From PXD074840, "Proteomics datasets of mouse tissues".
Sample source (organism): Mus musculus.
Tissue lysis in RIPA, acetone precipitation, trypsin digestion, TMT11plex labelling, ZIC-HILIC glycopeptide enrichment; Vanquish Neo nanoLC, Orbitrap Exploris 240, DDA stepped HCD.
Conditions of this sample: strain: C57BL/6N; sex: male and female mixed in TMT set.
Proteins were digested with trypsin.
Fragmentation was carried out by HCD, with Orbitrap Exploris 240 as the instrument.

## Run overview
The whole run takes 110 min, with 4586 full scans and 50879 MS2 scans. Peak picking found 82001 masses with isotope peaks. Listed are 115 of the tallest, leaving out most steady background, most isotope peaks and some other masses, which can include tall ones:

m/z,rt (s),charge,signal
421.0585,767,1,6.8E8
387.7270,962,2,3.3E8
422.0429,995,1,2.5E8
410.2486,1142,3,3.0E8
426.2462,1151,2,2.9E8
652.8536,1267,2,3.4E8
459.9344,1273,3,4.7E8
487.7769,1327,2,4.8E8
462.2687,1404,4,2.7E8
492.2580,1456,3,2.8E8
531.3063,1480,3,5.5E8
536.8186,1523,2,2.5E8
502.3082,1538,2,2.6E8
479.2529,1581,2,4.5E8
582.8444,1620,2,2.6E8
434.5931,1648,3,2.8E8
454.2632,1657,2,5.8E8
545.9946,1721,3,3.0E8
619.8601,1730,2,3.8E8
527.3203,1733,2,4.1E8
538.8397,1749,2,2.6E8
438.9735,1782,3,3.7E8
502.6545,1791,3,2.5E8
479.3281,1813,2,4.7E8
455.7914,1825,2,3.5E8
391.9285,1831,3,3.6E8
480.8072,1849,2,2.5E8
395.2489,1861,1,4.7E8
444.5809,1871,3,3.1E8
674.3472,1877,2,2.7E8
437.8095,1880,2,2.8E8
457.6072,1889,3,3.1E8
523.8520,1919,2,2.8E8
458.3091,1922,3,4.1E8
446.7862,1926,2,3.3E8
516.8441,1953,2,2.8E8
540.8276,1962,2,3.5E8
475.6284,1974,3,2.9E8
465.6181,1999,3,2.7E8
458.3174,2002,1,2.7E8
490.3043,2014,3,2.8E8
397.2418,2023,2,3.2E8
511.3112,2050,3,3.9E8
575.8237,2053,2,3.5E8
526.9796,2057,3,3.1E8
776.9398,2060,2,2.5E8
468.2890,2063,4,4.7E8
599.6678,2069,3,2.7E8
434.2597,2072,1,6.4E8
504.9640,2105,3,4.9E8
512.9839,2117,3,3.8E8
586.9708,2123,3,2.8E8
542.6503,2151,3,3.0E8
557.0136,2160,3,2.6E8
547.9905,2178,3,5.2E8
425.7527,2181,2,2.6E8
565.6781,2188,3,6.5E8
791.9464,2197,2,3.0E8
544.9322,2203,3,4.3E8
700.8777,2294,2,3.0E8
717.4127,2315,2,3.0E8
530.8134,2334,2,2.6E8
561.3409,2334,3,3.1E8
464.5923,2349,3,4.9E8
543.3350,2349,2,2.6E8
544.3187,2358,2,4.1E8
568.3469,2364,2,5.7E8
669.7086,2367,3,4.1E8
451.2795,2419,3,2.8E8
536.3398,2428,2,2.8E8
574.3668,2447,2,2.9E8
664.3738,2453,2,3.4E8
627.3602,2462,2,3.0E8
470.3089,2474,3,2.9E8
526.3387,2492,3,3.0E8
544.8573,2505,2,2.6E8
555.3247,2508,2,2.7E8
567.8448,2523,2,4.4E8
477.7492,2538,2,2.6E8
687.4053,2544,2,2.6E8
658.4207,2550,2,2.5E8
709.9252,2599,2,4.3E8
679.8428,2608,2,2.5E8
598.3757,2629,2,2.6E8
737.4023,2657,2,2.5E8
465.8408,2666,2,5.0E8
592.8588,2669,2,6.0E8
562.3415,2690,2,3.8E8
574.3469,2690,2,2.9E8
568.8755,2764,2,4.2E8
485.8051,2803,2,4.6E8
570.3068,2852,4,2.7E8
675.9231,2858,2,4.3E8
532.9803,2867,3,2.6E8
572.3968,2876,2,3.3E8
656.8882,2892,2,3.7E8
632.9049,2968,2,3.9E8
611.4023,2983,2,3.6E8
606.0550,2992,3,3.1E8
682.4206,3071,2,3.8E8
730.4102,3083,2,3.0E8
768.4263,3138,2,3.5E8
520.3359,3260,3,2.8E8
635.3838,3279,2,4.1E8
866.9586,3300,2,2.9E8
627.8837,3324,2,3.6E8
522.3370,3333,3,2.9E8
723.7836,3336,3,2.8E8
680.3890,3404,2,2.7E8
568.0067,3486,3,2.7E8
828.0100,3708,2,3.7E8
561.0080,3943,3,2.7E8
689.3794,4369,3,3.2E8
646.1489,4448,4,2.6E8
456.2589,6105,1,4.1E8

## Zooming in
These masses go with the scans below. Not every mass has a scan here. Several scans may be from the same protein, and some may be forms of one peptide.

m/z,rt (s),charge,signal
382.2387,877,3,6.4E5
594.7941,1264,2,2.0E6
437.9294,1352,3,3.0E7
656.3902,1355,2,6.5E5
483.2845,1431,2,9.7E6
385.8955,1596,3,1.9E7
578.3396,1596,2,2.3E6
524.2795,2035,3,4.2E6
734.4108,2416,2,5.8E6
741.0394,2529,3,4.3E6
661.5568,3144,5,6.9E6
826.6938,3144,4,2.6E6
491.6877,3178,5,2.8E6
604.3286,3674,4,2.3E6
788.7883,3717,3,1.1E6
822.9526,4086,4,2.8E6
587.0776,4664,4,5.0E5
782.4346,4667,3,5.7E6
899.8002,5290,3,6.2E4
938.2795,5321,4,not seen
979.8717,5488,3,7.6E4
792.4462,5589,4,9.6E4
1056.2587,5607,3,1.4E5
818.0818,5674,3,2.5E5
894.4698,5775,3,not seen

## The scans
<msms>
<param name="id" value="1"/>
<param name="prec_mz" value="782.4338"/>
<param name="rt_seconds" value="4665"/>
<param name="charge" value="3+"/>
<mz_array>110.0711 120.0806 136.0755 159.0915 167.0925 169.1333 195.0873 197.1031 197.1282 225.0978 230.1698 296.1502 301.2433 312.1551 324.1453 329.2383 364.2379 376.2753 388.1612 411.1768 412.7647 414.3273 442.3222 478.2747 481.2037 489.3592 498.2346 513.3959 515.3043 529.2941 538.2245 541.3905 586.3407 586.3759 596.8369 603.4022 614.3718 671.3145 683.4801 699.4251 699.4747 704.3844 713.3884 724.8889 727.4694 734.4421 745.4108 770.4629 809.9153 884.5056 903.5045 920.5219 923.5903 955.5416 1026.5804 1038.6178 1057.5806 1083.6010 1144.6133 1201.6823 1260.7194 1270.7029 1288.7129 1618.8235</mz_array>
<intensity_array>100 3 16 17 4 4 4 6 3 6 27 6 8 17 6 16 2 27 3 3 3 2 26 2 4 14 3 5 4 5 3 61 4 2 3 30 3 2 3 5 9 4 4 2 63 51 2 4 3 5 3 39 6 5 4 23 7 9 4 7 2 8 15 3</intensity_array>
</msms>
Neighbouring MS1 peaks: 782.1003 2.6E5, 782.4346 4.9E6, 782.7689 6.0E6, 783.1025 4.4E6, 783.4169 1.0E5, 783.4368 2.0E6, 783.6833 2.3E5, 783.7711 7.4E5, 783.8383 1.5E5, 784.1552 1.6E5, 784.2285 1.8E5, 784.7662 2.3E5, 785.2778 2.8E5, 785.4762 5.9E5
Peaks accounted for: 110.0711 (immonium H) | 727.4694 (b4) | 541.3905 (b3) | 734.4421 (y4) | 920.5219 (y5) | 603.4022 (y3) | 376.2753 (y1) | 230.1698 (whole tag) | 442.3222 (b2) | 1038.6178 (b7) | 159.0915 (immonium W) | 312.1551 (internal-PVD) | 329.2383 (b1) | 136.0755 (immonium Y) | 1288.7129 (b9) | 489.3592 (y2) | 699.4747 (a4) | 301.2433 (a1) | 1270.7029 (b9-H2O) | 1201.6823 (b8) | 1057.5806 (y6) | 923.5903 (b6) | 324.1453 (internal-HW) | 225.0978 (internal-SH) | 296.1502 (internal-HW-CO) | 197.1031 (internal-SH-CO) | 513.3959 (a3) | 529.2941 (y6++) | 1144.6133 (y7) | 169.1333 (internal-PV-CO) | 713.3884 (b10++) | 704.3844 (b10-H2O++) | 1618.8235 (y11) | 809.9153 (y11++) | 498.2346 (internal-WPVD) | 411.1768 (internal-SHW) | 197.1282 (internal-PV) | 388.1612 (internal-YSH) | 414.3273 (a2) | 1260.7194 (a9) | 586.3759 (y3-NH3)
Possible peptides: {"(+229.16)-VLVWPVDYSHWMNIK(+229.16)": 0.99}

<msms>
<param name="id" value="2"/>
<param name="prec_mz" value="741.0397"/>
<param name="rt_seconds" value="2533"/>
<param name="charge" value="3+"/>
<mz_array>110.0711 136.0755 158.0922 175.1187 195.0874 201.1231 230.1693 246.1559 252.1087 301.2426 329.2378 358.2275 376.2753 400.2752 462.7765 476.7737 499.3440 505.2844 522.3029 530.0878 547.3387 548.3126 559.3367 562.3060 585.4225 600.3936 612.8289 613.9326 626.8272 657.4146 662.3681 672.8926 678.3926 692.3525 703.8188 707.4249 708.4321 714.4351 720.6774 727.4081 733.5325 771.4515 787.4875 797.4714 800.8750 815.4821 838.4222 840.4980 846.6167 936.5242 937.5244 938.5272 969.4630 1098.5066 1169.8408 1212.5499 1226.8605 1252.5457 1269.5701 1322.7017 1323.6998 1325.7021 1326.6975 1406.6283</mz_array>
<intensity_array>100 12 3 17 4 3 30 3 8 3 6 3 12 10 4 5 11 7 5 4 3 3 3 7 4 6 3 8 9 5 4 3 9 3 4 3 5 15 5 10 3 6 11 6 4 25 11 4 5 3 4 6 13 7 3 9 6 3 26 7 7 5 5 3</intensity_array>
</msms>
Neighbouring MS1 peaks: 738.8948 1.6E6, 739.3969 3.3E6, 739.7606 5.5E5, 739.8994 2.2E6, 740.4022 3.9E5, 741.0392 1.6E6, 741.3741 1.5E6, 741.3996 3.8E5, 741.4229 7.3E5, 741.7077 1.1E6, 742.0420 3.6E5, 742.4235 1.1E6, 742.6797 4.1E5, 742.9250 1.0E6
Peaks accounted for: 110.0711 (immonium H) | 230.1693 (whole tag) | 1269.5701 (y11) | 815.4821 (b7) | 175.1187 (y1) | 714.4351 (b6) | 969.4630 (y8) | 136.0755 (immonium Y) | 499.3440 (b3) | 787.4875 (a7) | 838.4222 (y7) | 400.2752 (b2) | 1212.5499 (y10) | 626.8272 (b11++) | 678.3926 (y6) | 562.3060 (b10++) | 505.2844 (b9++) | 1098.5066 (y9) | 797.4714 (b7-H2O) | 329.2378 (b1) | 600.3936 (b4) | 522.3029 (y4) | 476.7737 (b8++) | 657.4146 (b5) | 195.0874 (internal-HG) | 800.8750 (b14++) | 703.8188 (y12++) | 201.1231 (internal-VT) | 246.1559 (y2) | 301.2426 (a1) | 1252.5457 (y11-NH3) | 692.3525 (b12++) | 158.0922 (y1-NH3) | 1406.6283 (y12)
Possible peptides: {"(+229.16)-VAVTGGTHGNEMC(+57.02)GVYLAR": 0.99}

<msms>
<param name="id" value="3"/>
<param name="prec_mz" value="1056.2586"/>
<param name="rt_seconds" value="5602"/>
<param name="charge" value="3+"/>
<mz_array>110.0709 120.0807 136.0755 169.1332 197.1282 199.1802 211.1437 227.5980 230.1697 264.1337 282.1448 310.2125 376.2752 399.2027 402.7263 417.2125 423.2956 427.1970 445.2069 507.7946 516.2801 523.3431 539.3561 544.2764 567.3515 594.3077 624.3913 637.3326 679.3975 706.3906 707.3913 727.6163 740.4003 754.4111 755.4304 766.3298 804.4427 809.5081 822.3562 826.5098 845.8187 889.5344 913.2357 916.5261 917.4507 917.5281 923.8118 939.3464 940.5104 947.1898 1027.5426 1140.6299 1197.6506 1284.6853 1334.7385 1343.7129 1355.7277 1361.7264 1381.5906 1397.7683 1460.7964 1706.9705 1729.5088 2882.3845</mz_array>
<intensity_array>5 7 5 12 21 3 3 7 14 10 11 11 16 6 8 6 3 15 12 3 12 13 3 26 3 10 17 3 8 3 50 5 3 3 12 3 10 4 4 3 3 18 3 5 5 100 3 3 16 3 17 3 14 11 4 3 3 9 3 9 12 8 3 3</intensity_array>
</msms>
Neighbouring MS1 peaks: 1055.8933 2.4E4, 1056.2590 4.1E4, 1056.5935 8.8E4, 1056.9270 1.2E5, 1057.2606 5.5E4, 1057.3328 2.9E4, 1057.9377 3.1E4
Peaks accounted for: 917.5281 (b7) | 707.3913 (b5) | 544.2764 (internal-PPSYV) | 197.1282 (internal-VP) | 889.5344 (a7) | 1027.5426 (y7) | 624.3913 (y3) | 376.2752 (y1) | 940.5104 (y6) | 230.1697 (whole tag) | 1197.6506 (y9) | 523.3431 (y2) | 755.4304 (y4) | 1460.7964 (b12) | 169.1332 (internal-VP-CO) | 445.2069 (internal-PPSY) | 310.2125 (internal-PVI) | 1284.6853 (y10) | 282.1448 (internal-PPS) | 264.1337 (internal-PPS-H2O) | 594.3077 (b4) | 804.4427 (b6) | 1361.7264 (b11) | 1397.7683 (y11) | 1706.9705 (y14) | 679.3975 (a5) | 120.0807 (immonium F) | 136.0755 (immonium Y) | 567.3515 (internal-PVILSG) | 1343.7129 (b11-H2O) | 1140.6299 (y8) | 423.2956 (internal-PVIL) | 211.1437 (internal-LP)
Possible peptides: {"(+229.16)-YSGGLPLPPSYVPVILSGLSGQMTFK(+229.16)": 0.99}

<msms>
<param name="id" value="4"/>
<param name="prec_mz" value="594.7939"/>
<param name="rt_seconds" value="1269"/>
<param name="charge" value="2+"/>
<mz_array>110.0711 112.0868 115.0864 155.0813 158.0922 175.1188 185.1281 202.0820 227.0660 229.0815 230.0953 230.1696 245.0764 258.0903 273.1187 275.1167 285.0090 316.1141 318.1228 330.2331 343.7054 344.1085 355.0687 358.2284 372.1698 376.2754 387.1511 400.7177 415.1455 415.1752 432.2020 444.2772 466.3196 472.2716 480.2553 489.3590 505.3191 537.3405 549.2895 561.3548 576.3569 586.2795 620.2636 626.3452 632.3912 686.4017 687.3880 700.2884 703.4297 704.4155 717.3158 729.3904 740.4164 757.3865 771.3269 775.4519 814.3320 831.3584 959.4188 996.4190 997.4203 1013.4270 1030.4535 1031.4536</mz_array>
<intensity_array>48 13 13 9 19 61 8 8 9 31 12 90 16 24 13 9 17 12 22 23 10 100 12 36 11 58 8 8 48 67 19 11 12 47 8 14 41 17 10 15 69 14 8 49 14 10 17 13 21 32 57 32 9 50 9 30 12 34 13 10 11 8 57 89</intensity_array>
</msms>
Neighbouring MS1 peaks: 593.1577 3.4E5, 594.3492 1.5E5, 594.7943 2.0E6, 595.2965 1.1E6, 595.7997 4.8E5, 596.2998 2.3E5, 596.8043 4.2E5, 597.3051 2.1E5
Peaks accounted for: 230.1696 (whole tag) | 415.1752 (y3-NH3) | 175.1188 (y1) | 717.3158 (y6) | 757.3865 (b5) | 626.3452 (b4) | 472.2716 (b2) | 358.2284 (b1) | 831.3584 (y7) | 729.3904 (a5) | 330.2331 (a1) | 318.1228 (y2-NH3) | 158.0922 (y1-NH3) | 432.2020 (y3) | 586.2795 (precursor-NH3++) | 112.0868 (immonium R-NH3) | 700.2884 (y6-NH3) | 814.3320 (y7-NH3) | 444.2772 (a2) | 620.2636 (y5)
Possible peptides: {"(+229.16)-QNPGMPC(+57.02)R": 0.99}

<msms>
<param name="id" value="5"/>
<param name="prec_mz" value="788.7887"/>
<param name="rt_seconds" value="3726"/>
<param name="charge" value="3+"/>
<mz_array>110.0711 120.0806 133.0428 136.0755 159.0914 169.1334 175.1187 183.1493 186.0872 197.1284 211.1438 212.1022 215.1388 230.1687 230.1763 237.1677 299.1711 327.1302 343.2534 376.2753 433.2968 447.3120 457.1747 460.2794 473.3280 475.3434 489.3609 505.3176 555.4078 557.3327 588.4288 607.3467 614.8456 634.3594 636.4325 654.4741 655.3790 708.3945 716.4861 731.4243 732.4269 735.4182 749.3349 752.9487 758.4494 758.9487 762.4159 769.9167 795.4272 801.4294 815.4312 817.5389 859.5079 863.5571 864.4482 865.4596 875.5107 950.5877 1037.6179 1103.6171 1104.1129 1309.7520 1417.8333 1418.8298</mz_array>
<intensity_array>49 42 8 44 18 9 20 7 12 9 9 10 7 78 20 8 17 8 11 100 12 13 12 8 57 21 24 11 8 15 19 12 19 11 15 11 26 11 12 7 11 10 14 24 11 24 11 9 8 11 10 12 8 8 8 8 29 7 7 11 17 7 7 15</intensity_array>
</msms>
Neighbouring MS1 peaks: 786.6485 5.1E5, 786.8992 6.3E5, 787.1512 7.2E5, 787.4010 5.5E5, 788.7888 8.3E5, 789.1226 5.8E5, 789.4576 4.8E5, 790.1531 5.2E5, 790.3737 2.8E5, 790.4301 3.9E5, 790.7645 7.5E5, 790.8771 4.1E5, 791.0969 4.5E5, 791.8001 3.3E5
Peaks accounted for: 376.2753 (y1) | 120.0806 (immonium F) | 489.3609 (y2) | 614.8456 (b6++) | 159.0914 (immonium W) | 557.3327 (b5++) | 636.4325 (y3) | 735.4182 (b8++) | 815.4312 (b9++) | 133.0428 (immonium C(cam))
Possible peptides: {"(+229.16)-WQK(+229.16)PDDLQC(+57.02)VFLK(+229.16)": 0.90}

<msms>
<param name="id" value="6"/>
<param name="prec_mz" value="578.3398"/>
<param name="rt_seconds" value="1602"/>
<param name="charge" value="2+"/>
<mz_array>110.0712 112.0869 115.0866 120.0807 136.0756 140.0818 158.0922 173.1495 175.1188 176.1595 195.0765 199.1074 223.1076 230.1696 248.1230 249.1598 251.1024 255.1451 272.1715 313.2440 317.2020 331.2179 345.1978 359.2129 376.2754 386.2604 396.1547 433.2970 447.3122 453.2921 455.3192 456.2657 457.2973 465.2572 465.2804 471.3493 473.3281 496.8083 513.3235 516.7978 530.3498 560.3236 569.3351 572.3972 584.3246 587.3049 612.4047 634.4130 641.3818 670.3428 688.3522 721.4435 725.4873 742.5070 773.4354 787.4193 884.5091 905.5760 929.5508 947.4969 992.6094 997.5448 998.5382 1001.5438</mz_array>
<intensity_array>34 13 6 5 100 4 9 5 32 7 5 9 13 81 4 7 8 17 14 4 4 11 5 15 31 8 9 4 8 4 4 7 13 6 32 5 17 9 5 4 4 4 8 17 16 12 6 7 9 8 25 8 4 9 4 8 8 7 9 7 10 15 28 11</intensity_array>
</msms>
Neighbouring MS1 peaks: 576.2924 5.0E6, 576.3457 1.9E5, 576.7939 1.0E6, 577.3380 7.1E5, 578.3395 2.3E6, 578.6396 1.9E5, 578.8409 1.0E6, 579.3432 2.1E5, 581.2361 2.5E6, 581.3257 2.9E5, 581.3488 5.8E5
Peaks accounted for: 136.0756 (immonium Y) | 230.1696 (whole tag) | 175.1188 (y1) | 255.1451 (y2-NH3) | 272.1715 (y2) | 112.0869 (immonium R-NH3) | 223.1076 (a2) | 992.6094 (y6) | 396.1547 (b3-H2O) | 742.5070 (y4) | 496.8083 (y6++) | 158.0922 (y1-NH3) | 721.4435 (internal-SYLK(+229.16)) | 251.1024 (b2) | 884.5091 (b5) | 569.3351 (precursor-H2O++) | 905.5760 (y5) | 634.4130 (internal-YLK(+229.16)) | 612.4047 (y3-NH3) | 725.4873 (y4-NH3) | 453.2921 (y5++)
Possible peptides: {"YSYLK(+229.16)PR": 0.95}

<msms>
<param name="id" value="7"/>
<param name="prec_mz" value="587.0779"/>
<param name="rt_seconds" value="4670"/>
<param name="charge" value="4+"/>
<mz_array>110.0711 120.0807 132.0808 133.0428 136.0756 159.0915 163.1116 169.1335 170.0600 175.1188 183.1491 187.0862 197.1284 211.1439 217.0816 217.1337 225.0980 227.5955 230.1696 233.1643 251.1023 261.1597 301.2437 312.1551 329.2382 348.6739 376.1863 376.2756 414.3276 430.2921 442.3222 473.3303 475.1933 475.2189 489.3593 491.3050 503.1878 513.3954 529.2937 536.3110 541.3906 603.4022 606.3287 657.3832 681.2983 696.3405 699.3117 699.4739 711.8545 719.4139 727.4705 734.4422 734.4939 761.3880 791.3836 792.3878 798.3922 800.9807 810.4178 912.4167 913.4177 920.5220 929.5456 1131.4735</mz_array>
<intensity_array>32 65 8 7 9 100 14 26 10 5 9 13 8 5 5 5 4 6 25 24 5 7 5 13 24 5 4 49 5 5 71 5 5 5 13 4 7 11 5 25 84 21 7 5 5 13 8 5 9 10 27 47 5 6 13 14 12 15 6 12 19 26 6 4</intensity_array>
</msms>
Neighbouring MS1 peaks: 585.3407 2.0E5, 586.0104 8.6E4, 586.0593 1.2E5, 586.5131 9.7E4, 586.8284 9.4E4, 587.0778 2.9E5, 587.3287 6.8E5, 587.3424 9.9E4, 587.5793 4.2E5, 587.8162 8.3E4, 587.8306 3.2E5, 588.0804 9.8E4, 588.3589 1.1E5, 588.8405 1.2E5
The same neutral mass as scan 1, at another charge and at about the same time. Recurring here: that scan's b3, b4, y1, y2, y3, y4, y5 and y6++.
Peaks accounted for: 159.0915 (immonium W) | 541.3906 (b3) | 442.3222 (b2) | 376.2756 (y1) | 734.4422 (y4) | 110.0711 (immonium H) | 727.4705 (b4) | 169.1335 (internal-PV-CO) | 920.5220 (y5) | 230.1696 (whole tag) | 329.2382 (b1) | 603.4022 (y3) | 312.1551 (internal-PVD) | 489.3593 (y2) | 513.3954 (a3) | 136.0756 (immonium Y) | 711.8545 (y9++) | 699.3117 (internal-PVDYSH) | 197.1284 (internal-PV) | 503.1878 (internal-DYSH) | 761.3880 (y10++) | 301.2437 (a1) | 529.2937 (y6++) | 699.4739 (a4) | 475.2189 (internal-PVDY) | 414.3276 (a2) | 251.1023 (internal-YS) | 225.0980 (internal-SH)
Possible peptides: {"(+229.16)-VLVWPVDYSHWMNIK(+229.16)": 0.99}

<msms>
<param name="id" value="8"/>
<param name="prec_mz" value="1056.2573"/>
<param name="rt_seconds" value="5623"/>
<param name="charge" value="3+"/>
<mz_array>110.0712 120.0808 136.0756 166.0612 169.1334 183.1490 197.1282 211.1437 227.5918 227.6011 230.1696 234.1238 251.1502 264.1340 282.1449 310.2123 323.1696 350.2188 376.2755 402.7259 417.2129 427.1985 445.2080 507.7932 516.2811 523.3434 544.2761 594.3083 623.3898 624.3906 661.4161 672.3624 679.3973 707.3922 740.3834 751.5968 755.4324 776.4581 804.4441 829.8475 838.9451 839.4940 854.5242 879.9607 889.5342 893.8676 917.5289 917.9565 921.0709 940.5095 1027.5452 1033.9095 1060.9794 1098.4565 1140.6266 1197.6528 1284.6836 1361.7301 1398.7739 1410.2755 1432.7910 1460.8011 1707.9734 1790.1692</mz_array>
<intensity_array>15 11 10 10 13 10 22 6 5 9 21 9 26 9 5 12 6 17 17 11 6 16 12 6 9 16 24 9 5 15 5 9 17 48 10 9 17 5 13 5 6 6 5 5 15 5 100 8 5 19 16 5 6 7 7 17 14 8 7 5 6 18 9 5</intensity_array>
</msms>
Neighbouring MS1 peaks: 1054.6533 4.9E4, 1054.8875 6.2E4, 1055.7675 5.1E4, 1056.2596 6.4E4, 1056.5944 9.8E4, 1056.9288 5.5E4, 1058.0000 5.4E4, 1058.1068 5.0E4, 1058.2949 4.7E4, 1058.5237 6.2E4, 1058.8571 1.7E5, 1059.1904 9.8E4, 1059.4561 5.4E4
The same precursor as scan 3 and at about the same time. Recurring here: scan 3's y2, y3, y4, y6, y7, y8, y9 and y10.
Peaks accounted for: 917.5289 (b7) | 707.3922 (b5) | 544.2761 (internal-PPSYV) | 197.1282 (internal-VP) | 230.1696 (whole tag) | 940.5095 (y6) | 1460.8011 (b12) | 376.2755 (y1) | 755.4324 (y4) | 1197.6528 (y9) | 679.3973 (a5) | 1027.5452 (y7) | 523.3434 (y2) | 624.3906 (y3) | 889.5342 (a7) | 1284.6836 (y10) | 804.4441 (b6) | 169.1334 (internal-VP-CO) | 445.2080 (internal-PPSY) | 310.2123 (internal-PVI) | 120.0808 (immonium F) | 136.0756 (immonium Y) | 183.1490 (internal-LP-CO) | 264.1340 (internal-PPS-H2O) | 594.3083 (b4) | 1361.7301 (b11) | 1140.6266 (y8) | 211.1437 (internal-LP) | 282.1449 (internal-PPS)
Possible peptides: {"(+229.16)-YSGGLPLPPSYVPVILSGLSGQMTFK(+229.16)": 0.99}

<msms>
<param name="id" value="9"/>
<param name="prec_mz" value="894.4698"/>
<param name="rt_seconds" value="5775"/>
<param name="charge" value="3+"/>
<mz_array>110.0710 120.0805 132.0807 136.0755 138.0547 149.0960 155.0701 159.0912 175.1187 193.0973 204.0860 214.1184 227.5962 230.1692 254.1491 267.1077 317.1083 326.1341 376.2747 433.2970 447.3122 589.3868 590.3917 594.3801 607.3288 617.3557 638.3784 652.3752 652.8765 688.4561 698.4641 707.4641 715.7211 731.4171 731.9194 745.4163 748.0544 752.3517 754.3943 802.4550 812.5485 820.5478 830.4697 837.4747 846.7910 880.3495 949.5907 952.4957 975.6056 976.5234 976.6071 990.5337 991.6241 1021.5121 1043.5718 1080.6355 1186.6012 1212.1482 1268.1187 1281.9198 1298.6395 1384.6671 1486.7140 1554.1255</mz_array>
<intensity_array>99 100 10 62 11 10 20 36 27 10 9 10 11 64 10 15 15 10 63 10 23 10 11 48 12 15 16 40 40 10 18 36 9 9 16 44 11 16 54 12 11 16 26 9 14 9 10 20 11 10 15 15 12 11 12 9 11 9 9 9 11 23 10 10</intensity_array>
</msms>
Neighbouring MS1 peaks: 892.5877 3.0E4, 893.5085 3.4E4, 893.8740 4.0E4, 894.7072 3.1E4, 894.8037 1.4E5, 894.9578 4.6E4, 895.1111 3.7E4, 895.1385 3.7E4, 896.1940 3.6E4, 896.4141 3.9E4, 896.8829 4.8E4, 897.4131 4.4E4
Peaks accounted for: 120.0805 (immonium F) | 230.1692 (whole tag) | 376.2747 (y1) | 754.3943 (b4) | 594.3801 (y3) | 707.4641 (y4) | 447.3122 (y2) | 952.4957 (b6) | 820.5478 (y5) | 317.1083 (internal-SND) | 607.3288 (b3) | 1021.5121 (b7-H2O) | 1186.6012 (b8) | 949.5907 (y6) | 1080.6355 (y7)
Possible peptides: {"(+229.16)-FETFPTSFSNDVMEIIFAK(+229.16)": 0.99}

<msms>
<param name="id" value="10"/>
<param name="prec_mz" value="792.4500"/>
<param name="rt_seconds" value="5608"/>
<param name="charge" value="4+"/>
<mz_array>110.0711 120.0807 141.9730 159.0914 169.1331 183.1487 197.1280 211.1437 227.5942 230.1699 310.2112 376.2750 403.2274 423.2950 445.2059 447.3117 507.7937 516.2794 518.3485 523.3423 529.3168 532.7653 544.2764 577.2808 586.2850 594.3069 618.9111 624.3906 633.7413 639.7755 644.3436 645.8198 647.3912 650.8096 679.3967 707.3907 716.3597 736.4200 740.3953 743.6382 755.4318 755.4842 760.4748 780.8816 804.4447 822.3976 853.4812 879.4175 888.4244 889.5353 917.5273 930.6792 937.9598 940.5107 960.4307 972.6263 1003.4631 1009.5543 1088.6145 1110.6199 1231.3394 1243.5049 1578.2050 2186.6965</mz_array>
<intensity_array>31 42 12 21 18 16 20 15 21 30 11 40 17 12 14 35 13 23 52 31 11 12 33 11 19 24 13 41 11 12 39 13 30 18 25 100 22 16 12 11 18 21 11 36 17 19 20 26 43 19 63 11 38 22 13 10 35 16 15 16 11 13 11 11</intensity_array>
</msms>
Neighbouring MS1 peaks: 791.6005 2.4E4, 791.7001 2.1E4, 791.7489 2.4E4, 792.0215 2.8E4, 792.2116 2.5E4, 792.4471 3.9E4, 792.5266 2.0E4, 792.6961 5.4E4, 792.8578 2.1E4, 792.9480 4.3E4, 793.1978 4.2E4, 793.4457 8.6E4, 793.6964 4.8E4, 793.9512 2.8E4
The same neutral mass as scan 3, at another charge and at about the same time. The peaks in common include that scan's b5, b6, b7, y1, y2, y3, y4 and y6.
Peaks accounted for: 707.3907 (b5) | 917.5273 (b7) | 120.0807 (immonium F) | 624.3906 (y3) | 376.2750 (y1) | 544.2764 (internal-PPSYV) | 523.3423 (y2) | 230.1699 (whole tag) | 679.3967 (a5) | 594.3069 (b4) | 940.5107 (y6) | 889.5353 (a7) | 755.4318 (y4) | 804.4447 (b6) | 445.2059 (internal-PPSY) | 423.2950 (internal-PVIL) | 310.2112 (internal-PVI)
Possible peptides: {"(+229.16)-YSGGLPLPPSYVPVILSGLSGQMTFK(+229.16)": 0.90}
Likely interfering peptide: (+229.16)-ALDLLMESNAIIQSMAAK(+229.16)/3 at m/z 793.11, with 447.3117 (y2) | 518.3485 (y3) | 529.3168 (b3) | 736.4200 (y5) | 755.4842 (b5)

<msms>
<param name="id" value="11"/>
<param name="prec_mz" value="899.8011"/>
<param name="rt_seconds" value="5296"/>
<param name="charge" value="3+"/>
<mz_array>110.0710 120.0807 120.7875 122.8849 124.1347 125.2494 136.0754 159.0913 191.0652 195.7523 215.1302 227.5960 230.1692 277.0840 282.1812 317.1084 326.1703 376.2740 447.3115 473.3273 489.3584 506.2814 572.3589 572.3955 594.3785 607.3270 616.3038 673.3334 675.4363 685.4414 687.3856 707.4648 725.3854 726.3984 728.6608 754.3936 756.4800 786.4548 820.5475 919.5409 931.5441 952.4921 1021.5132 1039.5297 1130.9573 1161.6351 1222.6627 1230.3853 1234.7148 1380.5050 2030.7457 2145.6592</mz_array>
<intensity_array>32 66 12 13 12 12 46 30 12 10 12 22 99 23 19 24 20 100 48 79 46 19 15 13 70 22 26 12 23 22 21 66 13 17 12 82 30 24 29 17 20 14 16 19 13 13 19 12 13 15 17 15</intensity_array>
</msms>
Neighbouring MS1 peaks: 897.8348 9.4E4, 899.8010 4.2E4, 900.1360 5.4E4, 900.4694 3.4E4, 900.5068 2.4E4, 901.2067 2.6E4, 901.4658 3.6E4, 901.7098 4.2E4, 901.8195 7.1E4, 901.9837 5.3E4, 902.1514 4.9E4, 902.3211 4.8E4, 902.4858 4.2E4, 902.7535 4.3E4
Relative to scan 9, this peptide measures about 15.99 Da heavier. Recurring here: scan 9's b3, b4, b6, y1, y2, y3, y4 and y5.
Peaks accounted for: 376.2740 (y1) | 230.1692 (whole tag) | 754.3936 (b4) | 594.3785 (y3) | 707.4648 (y4) | 120.0807 (immonium F) | 447.3115 (y2) | 820.5475 (y5) | 317.1084 (internal-SND) | 607.3270 (b3) | 1039.5297 (b7) | 506.2814 (b2) | 726.3984 (a4) | 1021.5132 (b7-H2O) | 952.4921 (b6)
Possible peptides: {"(+229.16)-FETFPTSFSNDVM(+15.99)EIIFAK(+229.16)": 0.99}

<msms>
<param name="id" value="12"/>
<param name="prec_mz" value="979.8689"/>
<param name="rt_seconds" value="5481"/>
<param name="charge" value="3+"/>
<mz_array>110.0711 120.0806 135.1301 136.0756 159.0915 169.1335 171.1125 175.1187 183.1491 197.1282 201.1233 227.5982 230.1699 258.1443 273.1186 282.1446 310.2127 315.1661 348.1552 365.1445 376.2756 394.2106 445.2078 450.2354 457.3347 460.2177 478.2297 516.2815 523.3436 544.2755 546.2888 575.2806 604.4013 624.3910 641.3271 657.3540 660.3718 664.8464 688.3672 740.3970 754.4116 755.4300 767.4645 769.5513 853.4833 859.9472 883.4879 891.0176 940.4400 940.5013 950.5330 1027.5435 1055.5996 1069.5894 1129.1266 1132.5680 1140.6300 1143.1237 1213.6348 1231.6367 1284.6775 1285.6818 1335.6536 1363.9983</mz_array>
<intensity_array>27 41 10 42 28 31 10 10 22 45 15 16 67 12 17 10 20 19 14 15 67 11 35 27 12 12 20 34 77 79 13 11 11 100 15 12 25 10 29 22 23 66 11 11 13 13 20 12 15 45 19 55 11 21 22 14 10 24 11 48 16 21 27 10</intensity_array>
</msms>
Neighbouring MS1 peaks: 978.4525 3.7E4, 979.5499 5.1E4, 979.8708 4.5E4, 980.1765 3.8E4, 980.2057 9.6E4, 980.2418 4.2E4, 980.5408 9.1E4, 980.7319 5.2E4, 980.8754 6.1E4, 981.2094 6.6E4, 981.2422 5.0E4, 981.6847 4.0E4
Against scan 8, this peptide measures about 229.17 Da lighter. Recurring here: scan 8's y1, y2, y3, y4, y6, y7, y8 and y10. Shifted by that mass: that scan's b4 to 365.1445, b5 to 478.2297, b6 to 575.2806, b7 to 688.3672, b11 to 1132.5680.
Peaks accounted for: 624.3910 (y3) | 544.2755 (internal-PPSYV) | 523.3436 (y2) | 376.2756 (y1) | 230.1699 (whole tag) | 755.4300 (y4) | 1027.5435 (y7) | 1231.6367 (b12) | 940.5013 (y6) | 197.1282 (internal-VP) | 136.0756 (immonium Y) | 120.0806 (immonium F) | 445.2078 (internal-PPSY) | 169.1335 (internal-VP-CO) | 688.3672 (b7) | 450.2354 (a5) | 660.3718 (a7) | 1285.6818 (y10 iso1) | 883.4879 (y5) | 310.2127 (internal-PVI) | 478.2297 (b5) | 315.1661 (internal-SGGL) | 273.1186 (internal-SGQ) | 1284.6775 (y10) | 641.3271 (internal-PPSYVP) | 201.1233 (internal-LS) | 365.1445 (b4) | 348.1552 (internal-PSY) | 1132.5680 (b11) | 258.1443 (internal-LSG) | 460.2177 (b5-H2O) | 575.2806 (b6) | 1213.6348 (b12-H2O) | 1140.6300 (y8) | 282.1446 (internal-PPS) | 171.1125 (internal-GL)
Possible peptides: {"YSGGLPLPPSYVPVILSGLSGQMTFK(+229.16)": 0.99}

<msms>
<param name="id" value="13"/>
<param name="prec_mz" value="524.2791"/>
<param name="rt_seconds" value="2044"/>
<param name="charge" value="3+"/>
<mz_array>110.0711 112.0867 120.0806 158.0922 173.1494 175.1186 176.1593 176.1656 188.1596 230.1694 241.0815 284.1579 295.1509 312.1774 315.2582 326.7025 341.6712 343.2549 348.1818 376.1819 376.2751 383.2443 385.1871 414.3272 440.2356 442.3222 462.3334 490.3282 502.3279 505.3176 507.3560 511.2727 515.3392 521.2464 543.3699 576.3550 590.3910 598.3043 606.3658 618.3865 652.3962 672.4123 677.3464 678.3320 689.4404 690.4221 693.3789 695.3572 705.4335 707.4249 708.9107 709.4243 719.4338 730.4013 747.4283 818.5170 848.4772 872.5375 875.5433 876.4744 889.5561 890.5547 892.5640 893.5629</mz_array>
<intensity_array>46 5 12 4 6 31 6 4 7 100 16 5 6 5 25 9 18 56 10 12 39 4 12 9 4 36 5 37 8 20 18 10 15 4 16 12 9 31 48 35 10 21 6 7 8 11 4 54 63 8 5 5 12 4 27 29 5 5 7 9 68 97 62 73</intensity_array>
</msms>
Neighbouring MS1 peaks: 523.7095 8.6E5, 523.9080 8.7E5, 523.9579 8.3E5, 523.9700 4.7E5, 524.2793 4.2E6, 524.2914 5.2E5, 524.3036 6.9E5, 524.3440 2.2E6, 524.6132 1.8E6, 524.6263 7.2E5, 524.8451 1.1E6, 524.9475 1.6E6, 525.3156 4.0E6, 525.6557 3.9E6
Peaks accounted for: 230.1694 (whole tag) | 343.2549 (b1) | 695.3572 (y6) | 110.0711 (immonium H) | 618.3865 (b3) | 175.1186 (y1) | 598.3043 (y5) | 747.4283 (b4) | 315.2582 (a1) | 120.0806 (immonium F) | 511.2727 (y4) | 348.1818 (y6++) | 590.3910 (a3) | 678.3320 (y6-NH3) | 677.3464 (y6-H2O) | 295.1509 (y2-NH3) | 112.0867 (immonium R-NH3) | 312.1774 (y2) | 440.2356 (y3) | 521.2464 (internal-PSAQH) | 730.4013 (b4-NH3) | 158.0922 (y1-NH3)
Possible peptides: {"(+229.16)-LFQEEPSAQHR": 0.99}

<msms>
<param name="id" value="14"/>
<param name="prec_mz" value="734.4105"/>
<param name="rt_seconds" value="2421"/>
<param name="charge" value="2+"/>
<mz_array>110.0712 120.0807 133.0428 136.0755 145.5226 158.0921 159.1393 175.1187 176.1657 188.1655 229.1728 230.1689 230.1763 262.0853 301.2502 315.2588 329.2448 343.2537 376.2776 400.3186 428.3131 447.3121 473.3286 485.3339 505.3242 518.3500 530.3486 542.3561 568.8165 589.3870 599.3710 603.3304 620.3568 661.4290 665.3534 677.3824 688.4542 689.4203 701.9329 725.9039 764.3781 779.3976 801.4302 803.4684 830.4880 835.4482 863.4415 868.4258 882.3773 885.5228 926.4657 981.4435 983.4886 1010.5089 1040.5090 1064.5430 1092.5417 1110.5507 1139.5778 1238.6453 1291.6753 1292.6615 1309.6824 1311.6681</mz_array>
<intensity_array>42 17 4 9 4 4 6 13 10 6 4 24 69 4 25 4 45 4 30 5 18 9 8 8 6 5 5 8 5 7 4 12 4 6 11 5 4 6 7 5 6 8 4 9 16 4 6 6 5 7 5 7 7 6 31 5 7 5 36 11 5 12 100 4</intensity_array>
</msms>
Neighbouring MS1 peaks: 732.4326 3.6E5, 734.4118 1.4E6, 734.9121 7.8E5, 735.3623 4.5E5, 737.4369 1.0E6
Peaks accounted for: 329.2448 (b1) | 1139.5778 (y8) | 1040.5090 (y7) | 376.2776 (y1) | 301.2502 (a1) | 428.3131 (b2) | 120.0807 (immonium F) | 665.3534 (y3) | 803.4684 (b6) | 779.3976 (y4) | 542.3561 (b4) | 485.3339 (b3) | 983.4886 (y6) | 1092.5417 (b8) | 505.3242 (y2) | 689.4203 (b5) | 661.4290 (a5) | 926.4657 (y5) | 725.9039 (precursor-NH3++) | 400.3186 (a2) | 1064.5430 (a8) | 133.0428 (immonium C(cam))
Possible peptides: {"(+229.16)-VVGGFNC(+57.02)EK(+229.16)": 0.90}

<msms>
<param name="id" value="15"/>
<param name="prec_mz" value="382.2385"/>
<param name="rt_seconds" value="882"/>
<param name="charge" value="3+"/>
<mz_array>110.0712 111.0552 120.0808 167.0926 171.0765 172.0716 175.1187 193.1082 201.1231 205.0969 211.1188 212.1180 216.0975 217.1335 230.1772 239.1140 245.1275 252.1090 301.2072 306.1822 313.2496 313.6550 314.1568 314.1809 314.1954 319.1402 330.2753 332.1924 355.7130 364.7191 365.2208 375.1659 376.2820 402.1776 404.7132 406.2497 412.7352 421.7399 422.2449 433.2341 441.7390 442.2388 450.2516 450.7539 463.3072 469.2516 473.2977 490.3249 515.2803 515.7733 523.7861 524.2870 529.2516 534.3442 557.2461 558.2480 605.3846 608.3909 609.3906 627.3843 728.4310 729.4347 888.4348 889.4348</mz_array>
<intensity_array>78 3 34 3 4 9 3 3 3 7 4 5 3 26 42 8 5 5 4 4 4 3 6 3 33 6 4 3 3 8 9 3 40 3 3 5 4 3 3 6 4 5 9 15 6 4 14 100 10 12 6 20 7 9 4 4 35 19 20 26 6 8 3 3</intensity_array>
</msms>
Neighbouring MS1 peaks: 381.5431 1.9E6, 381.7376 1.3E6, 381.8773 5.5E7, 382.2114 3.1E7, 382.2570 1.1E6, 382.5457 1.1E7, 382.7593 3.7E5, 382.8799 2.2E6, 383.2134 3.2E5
Peaks accounted for: no assignments
Possible peptides: none found

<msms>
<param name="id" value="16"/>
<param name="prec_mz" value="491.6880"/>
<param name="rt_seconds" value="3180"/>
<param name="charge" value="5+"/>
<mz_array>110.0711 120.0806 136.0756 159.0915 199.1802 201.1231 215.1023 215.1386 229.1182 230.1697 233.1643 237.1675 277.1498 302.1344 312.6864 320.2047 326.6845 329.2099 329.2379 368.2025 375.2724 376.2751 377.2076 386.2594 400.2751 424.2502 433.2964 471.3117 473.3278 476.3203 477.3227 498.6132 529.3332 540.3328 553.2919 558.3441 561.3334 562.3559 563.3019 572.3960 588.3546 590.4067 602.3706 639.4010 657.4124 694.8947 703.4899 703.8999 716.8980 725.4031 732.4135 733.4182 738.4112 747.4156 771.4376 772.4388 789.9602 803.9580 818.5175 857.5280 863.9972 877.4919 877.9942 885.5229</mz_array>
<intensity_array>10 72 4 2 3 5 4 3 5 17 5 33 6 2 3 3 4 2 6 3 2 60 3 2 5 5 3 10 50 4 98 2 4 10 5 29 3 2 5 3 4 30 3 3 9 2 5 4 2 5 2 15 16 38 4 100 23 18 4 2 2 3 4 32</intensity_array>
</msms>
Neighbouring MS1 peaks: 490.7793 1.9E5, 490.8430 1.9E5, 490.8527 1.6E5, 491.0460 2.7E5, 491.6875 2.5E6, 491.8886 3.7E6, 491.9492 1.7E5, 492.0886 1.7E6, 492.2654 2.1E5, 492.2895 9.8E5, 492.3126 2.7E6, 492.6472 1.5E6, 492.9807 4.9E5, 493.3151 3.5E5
Peaks accounted for: 120.0806 (immonium F) | 376.2751 (y1) | 473.3278 (y2) | 747.4156 (b12++) | 237.1675 (y2++) | 803.9580 (b13++) | 230.1697 (whole tag) | 738.4112 (b12-H2O++) | 110.0711 (immonium H) | 277.1498 (b3++) | 553.2919 (b3) | 201.1231 (internal-VT) | 229.1182 (internal-EV) | 424.2502 (b2) | 326.6845 (b4++) | 877.9942 (b14++ iso1) | 703.8999 (b11++) | 588.3546 (y3) | 377.2076 (b5++) | 877.4919 (b14++) | 561.3334 (b8++) | 368.2025 (b5-H2O++) | 498.6132 (b12+++) | 694.8947 (b11-H2O++)
Possible peptides: {"(+229.16)-GHEVTVLRPSTSIFLDPK(+229.16)": 0.99}

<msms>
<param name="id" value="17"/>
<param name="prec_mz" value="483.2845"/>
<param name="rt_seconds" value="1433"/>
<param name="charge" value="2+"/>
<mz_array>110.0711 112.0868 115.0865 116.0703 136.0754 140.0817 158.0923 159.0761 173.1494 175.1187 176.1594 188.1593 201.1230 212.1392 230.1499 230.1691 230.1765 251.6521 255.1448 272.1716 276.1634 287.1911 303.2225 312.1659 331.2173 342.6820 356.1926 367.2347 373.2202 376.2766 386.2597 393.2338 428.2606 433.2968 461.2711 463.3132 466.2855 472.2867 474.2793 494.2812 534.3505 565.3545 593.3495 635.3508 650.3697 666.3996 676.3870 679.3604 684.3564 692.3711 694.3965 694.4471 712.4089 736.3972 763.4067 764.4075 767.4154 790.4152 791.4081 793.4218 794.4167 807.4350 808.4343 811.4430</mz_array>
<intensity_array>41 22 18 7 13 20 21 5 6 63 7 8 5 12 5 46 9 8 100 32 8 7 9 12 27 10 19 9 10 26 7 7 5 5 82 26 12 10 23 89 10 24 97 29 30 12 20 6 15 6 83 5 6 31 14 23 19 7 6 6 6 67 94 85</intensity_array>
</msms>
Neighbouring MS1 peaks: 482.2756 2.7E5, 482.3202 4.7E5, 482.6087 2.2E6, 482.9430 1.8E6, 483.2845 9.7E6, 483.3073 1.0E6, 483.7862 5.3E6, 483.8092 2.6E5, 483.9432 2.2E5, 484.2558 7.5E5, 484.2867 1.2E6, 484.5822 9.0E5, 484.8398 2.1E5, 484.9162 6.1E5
Peaks accounted for: no assignments
Possible peptides: not identified

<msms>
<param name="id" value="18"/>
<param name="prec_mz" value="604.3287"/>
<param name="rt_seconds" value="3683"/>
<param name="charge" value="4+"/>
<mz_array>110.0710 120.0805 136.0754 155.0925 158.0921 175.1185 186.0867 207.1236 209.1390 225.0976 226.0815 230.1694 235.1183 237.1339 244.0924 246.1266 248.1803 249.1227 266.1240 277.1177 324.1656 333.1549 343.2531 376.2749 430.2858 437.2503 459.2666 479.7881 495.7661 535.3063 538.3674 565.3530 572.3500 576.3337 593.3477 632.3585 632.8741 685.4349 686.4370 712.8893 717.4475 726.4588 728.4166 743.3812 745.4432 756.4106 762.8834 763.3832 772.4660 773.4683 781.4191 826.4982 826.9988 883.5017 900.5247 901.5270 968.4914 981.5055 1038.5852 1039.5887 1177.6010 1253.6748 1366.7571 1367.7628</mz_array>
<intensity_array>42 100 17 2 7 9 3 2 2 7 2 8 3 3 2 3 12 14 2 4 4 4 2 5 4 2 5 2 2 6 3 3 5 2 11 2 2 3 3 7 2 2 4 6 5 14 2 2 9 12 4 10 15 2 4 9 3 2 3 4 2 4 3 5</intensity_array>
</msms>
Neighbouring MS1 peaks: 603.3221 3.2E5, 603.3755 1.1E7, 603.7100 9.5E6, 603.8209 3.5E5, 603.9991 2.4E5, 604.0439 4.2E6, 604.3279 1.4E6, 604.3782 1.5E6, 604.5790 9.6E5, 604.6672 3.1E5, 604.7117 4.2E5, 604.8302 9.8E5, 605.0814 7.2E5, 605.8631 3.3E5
Peaks accounted for: 120.0805 (immonium F) | 136.0754 (immonium Y) | 175.1185 (y1) | 230.1694 (whole tag) | 712.8893 (y9++) | 158.0921 (y1-NH3) | 1039.5887 (y6 iso1) | 1038.5852 (y6) | 632.8741 (y8++) | 576.3337 (y7++)
Possible peptides: {"(+229.16)-SFGNALGNC(+57.02)ILDK(+229.16)DYLR": 0.90}

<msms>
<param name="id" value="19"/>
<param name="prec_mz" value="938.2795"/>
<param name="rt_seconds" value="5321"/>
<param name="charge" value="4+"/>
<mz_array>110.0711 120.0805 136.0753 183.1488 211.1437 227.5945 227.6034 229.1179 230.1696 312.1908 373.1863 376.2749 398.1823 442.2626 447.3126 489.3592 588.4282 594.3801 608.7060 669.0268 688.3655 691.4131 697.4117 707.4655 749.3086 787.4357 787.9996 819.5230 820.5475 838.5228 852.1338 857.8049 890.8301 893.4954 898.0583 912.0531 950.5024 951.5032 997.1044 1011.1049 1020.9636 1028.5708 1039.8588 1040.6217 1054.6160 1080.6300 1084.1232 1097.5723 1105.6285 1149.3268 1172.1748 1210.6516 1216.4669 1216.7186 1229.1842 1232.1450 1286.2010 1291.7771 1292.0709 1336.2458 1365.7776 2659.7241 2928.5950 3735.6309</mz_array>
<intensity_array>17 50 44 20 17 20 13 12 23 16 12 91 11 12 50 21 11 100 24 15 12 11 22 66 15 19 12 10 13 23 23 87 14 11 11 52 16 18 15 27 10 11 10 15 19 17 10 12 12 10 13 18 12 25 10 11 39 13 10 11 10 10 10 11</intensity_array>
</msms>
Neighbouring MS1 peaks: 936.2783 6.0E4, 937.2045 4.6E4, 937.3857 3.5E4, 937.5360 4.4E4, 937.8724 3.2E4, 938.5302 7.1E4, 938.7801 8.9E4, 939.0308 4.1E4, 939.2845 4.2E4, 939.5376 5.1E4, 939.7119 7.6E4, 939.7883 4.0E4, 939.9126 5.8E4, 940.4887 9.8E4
Compared with scan 9, the neutral mass is about 1068.70 Da heavier. Shared peaks include scan 9's y1, y2, y3, y4, y5 and y7.
Peaks accounted for: 594.3801 (y3) | 376.2749 (y1) | 857.8049 (b17+++) | 707.4655 (y4) | 912.0531 (b10++) | 447.3126 (y2) | 120.0805 (immonium F) | 1286.2010 (b17++) | 1011.1049 (b12++) | 230.1696 (whole tag) | 838.5228 (b9++) | 1054.6160 (b13++) | 1080.6300 (y7) | 890.8301 (b18+++) | 820.5475 (y5) | 787.9996 (b8++)
Possible peptides: {"(+229.16)-K(+229.16)SPGLK(+229.16)FETFPTSFSNDVMEIIFAK(+229.16)": 0.99}

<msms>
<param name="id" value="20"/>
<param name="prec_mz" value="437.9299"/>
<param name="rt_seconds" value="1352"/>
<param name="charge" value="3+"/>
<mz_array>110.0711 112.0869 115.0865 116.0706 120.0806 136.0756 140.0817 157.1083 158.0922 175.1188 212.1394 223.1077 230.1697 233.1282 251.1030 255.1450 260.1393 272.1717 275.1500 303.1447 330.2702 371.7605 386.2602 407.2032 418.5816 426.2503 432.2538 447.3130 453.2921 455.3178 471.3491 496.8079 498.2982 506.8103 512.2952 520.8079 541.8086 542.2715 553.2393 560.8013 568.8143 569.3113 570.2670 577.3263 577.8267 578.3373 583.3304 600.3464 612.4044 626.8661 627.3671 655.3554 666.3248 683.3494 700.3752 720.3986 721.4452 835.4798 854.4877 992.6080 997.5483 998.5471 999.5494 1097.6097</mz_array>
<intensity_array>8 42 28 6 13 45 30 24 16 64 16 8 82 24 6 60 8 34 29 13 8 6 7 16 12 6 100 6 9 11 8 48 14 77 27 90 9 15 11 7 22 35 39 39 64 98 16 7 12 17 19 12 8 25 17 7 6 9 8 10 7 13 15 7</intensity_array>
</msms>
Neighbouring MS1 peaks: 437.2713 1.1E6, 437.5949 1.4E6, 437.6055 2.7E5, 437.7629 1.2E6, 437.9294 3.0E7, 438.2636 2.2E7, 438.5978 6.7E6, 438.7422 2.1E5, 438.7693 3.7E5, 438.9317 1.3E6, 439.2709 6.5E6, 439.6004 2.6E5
Against scan 6, this peptide measures about 156.10 Da heavier. The peaks in common include that scan's y1, y2, y5++, y6 and y6++. Moved by the same mass: that scan's b2 to 407.2032 (b3 here).
Peaks accounted for: 432.2538 (precursor-NH3+++) | 578.3373 (y7++) | 520.8079 (b6++) | 230.1697 (whole tag) | 175.1188 (y1) | 255.1450 (y2-NH3) | 496.8079 (y6++) | 136.0756 (immonium Y) | 112.0869 (immonium R-NH3) | 570.2670 (b4) | 272.1717 (y2) | 512.2952 (b6-NH3++) | 683.3494 (b5) | 157.1083 (y1-H2O) | 407.2032 (b3) | 158.0922 (y1-NH3) | 542.2715 (a4) | 303.1447 (b2-NH3) | 612.4044 (y3-NH3) | 655.3554 (a5) | 553.2393 (b4-NH3) | 455.3178 (internal-K(+229.16)P) | 992.6080 (y6) | 453.2921 (y5++) | 223.1077 (internal-YS-CO) | 471.3491 (internal-LK(+229.16)) | 666.3248 (b5-NH3) | 721.4452 (internal-SYLK(+229.16)) | 251.1030 (internal-YS) | 371.7605 (y4++)
Possible peptides: {"RYSYLK(+229.16)PR": 0.99}

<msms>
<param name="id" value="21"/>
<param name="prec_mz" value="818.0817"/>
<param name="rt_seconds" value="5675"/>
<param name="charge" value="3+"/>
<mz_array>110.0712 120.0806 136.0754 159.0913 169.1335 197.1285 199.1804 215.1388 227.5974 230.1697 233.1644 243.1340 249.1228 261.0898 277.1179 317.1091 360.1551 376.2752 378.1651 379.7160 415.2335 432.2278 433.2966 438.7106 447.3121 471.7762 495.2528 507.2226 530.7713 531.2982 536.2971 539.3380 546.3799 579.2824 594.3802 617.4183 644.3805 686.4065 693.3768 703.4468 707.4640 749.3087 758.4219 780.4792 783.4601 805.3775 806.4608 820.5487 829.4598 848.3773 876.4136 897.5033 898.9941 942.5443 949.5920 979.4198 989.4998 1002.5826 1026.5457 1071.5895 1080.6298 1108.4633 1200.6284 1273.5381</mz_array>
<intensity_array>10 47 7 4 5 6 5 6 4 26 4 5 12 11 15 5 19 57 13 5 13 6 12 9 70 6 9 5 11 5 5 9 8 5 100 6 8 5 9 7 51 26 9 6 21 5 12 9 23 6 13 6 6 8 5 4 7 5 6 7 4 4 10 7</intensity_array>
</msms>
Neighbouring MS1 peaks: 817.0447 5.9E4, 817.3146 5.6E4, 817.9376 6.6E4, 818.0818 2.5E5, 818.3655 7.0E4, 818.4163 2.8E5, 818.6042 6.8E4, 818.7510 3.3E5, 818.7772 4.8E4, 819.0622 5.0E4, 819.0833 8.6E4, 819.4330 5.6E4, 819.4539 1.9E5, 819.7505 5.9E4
Relative to scan 9, this peptide measures about 229.16 Da lighter. Recurring here: scan 9's y1, y2, y3, y4, y5, y6 and y7. Shifted by that mass: scan 9's b3 to 378.1651.
Peaks accounted for: 594.3802 (y3) | 447.3121 (y2) | 376.2752 (y1) | 707.4640 (y4) | 120.0806 (immonium F) | 230.1697 (whole tag) | 360.1551 (b3-H2O) | 277.1179 (b2) | 378.1651 (b3) | 249.1228 (a2) | 261.0898 (internal-ME) | 820.5487 (y5) | 1273.5381 (b11) | 215.1388 (internal-EI-CO) | 507.2226 (b4-H2O) | 317.1091 (internal-SND) | 949.5920 (y6) | 243.1340 (internal-EI) | 1080.6298 (y7)
Possible peptides: {"FETFPTSFSNDVMEIIFAK(+229.16)": 0.99}

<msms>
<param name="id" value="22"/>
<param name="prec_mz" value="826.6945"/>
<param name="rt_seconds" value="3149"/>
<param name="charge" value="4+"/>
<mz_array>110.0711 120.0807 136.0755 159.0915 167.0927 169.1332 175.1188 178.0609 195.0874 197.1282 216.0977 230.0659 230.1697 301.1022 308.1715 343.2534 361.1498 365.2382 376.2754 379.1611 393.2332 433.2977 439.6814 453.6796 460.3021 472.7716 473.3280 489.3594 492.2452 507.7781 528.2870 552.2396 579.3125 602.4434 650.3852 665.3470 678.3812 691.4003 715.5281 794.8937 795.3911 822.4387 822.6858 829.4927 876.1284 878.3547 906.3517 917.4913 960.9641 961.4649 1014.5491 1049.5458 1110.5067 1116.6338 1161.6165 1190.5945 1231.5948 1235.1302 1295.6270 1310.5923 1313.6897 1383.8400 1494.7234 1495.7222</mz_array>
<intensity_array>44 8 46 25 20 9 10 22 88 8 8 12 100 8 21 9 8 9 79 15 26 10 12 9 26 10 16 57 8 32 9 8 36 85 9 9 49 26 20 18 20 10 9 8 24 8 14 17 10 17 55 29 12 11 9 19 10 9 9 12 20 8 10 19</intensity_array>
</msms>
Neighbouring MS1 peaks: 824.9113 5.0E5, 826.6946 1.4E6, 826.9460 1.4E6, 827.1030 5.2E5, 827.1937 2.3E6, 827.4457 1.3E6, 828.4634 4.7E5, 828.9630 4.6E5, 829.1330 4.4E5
Peaks accounted for: 230.1697 (whole tag) | 376.2754 (y1) | 678.3812 (b3) | 136.0755 (immonium Y) | 579.3125 (b2) | 460.3021 (y4++) | 393.2332 (b1) | 159.0915 (immonium W) | 876.1284 (y16+++) | 1313.6897 (y16++) | 822.4387 (precursor-NH3++++) | 433.2977 (y2) | 822.6858 (precursor-NH3++++ iso1) | 650.3852 (a3) | 365.2382 (a1)
Possible peptides: {"(+229.16)-YWVPVEYEEEEK(+229.16)TEDK(+229.16)EGK(+229.16)": 0.90}

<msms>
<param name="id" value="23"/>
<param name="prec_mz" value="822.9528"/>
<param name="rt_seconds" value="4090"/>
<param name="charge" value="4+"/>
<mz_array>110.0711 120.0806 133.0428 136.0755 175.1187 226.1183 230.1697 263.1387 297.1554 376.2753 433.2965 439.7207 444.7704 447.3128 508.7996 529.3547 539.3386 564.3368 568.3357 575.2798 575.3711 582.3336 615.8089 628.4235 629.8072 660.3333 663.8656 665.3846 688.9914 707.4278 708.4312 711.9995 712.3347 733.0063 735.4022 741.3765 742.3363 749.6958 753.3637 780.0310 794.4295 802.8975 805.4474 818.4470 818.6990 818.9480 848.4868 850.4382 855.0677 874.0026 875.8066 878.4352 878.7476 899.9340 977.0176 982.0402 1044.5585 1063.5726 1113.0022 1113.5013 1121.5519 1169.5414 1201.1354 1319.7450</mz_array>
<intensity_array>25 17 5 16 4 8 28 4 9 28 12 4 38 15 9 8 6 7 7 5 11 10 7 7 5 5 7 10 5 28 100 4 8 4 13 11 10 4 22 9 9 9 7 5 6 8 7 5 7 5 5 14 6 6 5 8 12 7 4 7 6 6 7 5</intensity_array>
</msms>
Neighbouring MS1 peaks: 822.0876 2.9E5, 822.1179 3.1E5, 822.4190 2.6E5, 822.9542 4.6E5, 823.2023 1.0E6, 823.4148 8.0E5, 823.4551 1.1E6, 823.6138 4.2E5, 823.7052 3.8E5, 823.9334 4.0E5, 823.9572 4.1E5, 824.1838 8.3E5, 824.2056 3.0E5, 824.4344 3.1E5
Peaks accounted for: 444.7704 (b3++) | 230.1697 (whole tag) | 376.2753 (y1) | 120.0806 (immonium F) | 136.0755 (immonium Y) | 433.2965 (y2) | 582.3336 (b5++) | 665.3846 (y4) | 508.7996 (b4++) | 794.4295 (y5) | 982.0402 (y16++) | 818.9480 (precursor-NH3++++ iso1) | 564.3368 (y3) | 1201.1354 (y19++) | 1063.5726 (y17++) | 663.8656 (b6++) | 818.6990 (precursor-NH3++++) | 977.0176 (b12-NH3++) | 1319.7450 (y10) | 874.0026 (y14++) | 818.4470 (precursor-H2O++++)
Possible peptides: {"(+229.16)-K(+229.16)WDQFYSETLGRPTTLIETMGK(+229.16)": 0.99}

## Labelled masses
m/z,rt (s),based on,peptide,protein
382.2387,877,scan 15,unassigned,-
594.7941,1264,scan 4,(+229.16)-QNPGMPC(+57.02)R,Acy3
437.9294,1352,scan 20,RYSYLK(+229.16)PR,Atp5me
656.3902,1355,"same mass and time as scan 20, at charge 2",RYSYLK(+229.16)PR,Atp5me
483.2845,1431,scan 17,unassigned,-
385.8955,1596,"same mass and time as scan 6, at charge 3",YSYLK(+229.16)PR,Atp5me
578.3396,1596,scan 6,YSYLK(+229.16)PR,Atp5me
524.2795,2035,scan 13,(+229.16)-LFQEEPSAQHR,Klk1b8 (or a close relative)
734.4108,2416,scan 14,(+229.16)-VVGGFNC(+57.02)EK(+229.16),Klk1b8 (or a close relative)
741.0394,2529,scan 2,(+229.16)-VAVTGGTHGNEMC(+57.02)GVYLAR,Acy3
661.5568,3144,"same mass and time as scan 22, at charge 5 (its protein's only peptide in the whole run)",(+229.16)-YWVPVEYEEEEK(+229.16)TEDK(+229.16)EGK(+229.16),Flii (rests on one peptide)
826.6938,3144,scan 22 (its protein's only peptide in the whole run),(+229.16)-YWVPVEYEEEEK(+229.16)TEDK(+229.16)EGK(+229.16),Flii (rests on one peptide)
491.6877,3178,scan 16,(+229.16)-GHEVTVLRPSTSIFLDPK(+229.16),Ugt2b36
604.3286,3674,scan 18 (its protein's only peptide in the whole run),(+229.16)-SFGNALGNC(+57.02)ILDK(+229.16)DYLR,Rad52 (rests on one peptide)
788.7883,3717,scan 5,(+229.16)-WQK(+229.16)PDDLQC(+57.02)VFLK(+229.16),Klk1b8
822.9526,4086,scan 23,(+229.16)-K(+229.16)WDQFYSETLGRPTTLIETMGK(+229.16),Ugt2b36
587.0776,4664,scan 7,(+229.16)-VLVWPVDYSHWMNIK(+229.16),Ugt2b36
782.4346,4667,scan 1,(+229.16)-VLVWPVDYSHWMNIK(+229.16),Ugt2b36
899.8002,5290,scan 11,(+229.16)-FETFPTSFSNDVM(+15.99)EIIFAK(+229.16),Ugt2b36
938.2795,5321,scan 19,(+229.16)-K(+229.16)SPGLK(+229.16)FETFPTSFSNDVMEIIFAK(+229.16),Ugt2b36
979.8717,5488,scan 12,YSGGLPLPPSYVPVILSGLSGQMTFK(+229.16),Ugt2b36
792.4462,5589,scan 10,(+229.16)-YSGGLPLPPSYVPVILSGLSGQMTFK(+229.16),Ugt2b36
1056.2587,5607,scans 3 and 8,(+229.16)-YSGGLPLPPSYVPVILSGLSGQMTFK(+229.16),Ugt2b36
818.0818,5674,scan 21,FETFPTSFSNDVMEIIFAK(+229.16),Ugt2b36
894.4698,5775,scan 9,(+229.16)-FETFPTSFSNDVMEIIFAK(+229.16),Ugt2b36

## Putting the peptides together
- Scans 1, 3, 7, 8, 9, 10, 11, 12, 16, 19, 21 and 23: 6 peptides of UDP-glucuronosyltransferase (Ugt2b36, Q3UEP4). These scans cover residues 26-40, 50-92, 184-209 and 232-253 of its 530 residues.
- Scans 2 and 4: 2 peptides of N-acyl-aromatic-L-amino acid amidohydrolase (carboxylate-forming) (Acy3, Q91XE4). These scans cover residues 14-32 and 145-152 of its 318 residues.
- Scans 5, 13 and 14: 3 peptides of Kallikrein 1-related peptidase b8 (Klk1b8, P07628). These scans cover residues 25-33, 80-90 and 165-177 of its 261 residues. 2 of the peptides could also come from a close relative.
- Scans 6 and 20: 2 peptides of ATP synthase F(0) complex subunit e, mitochondrial (Atp5me, Q06185). These scans cover residues 29-36 of its 71 residues.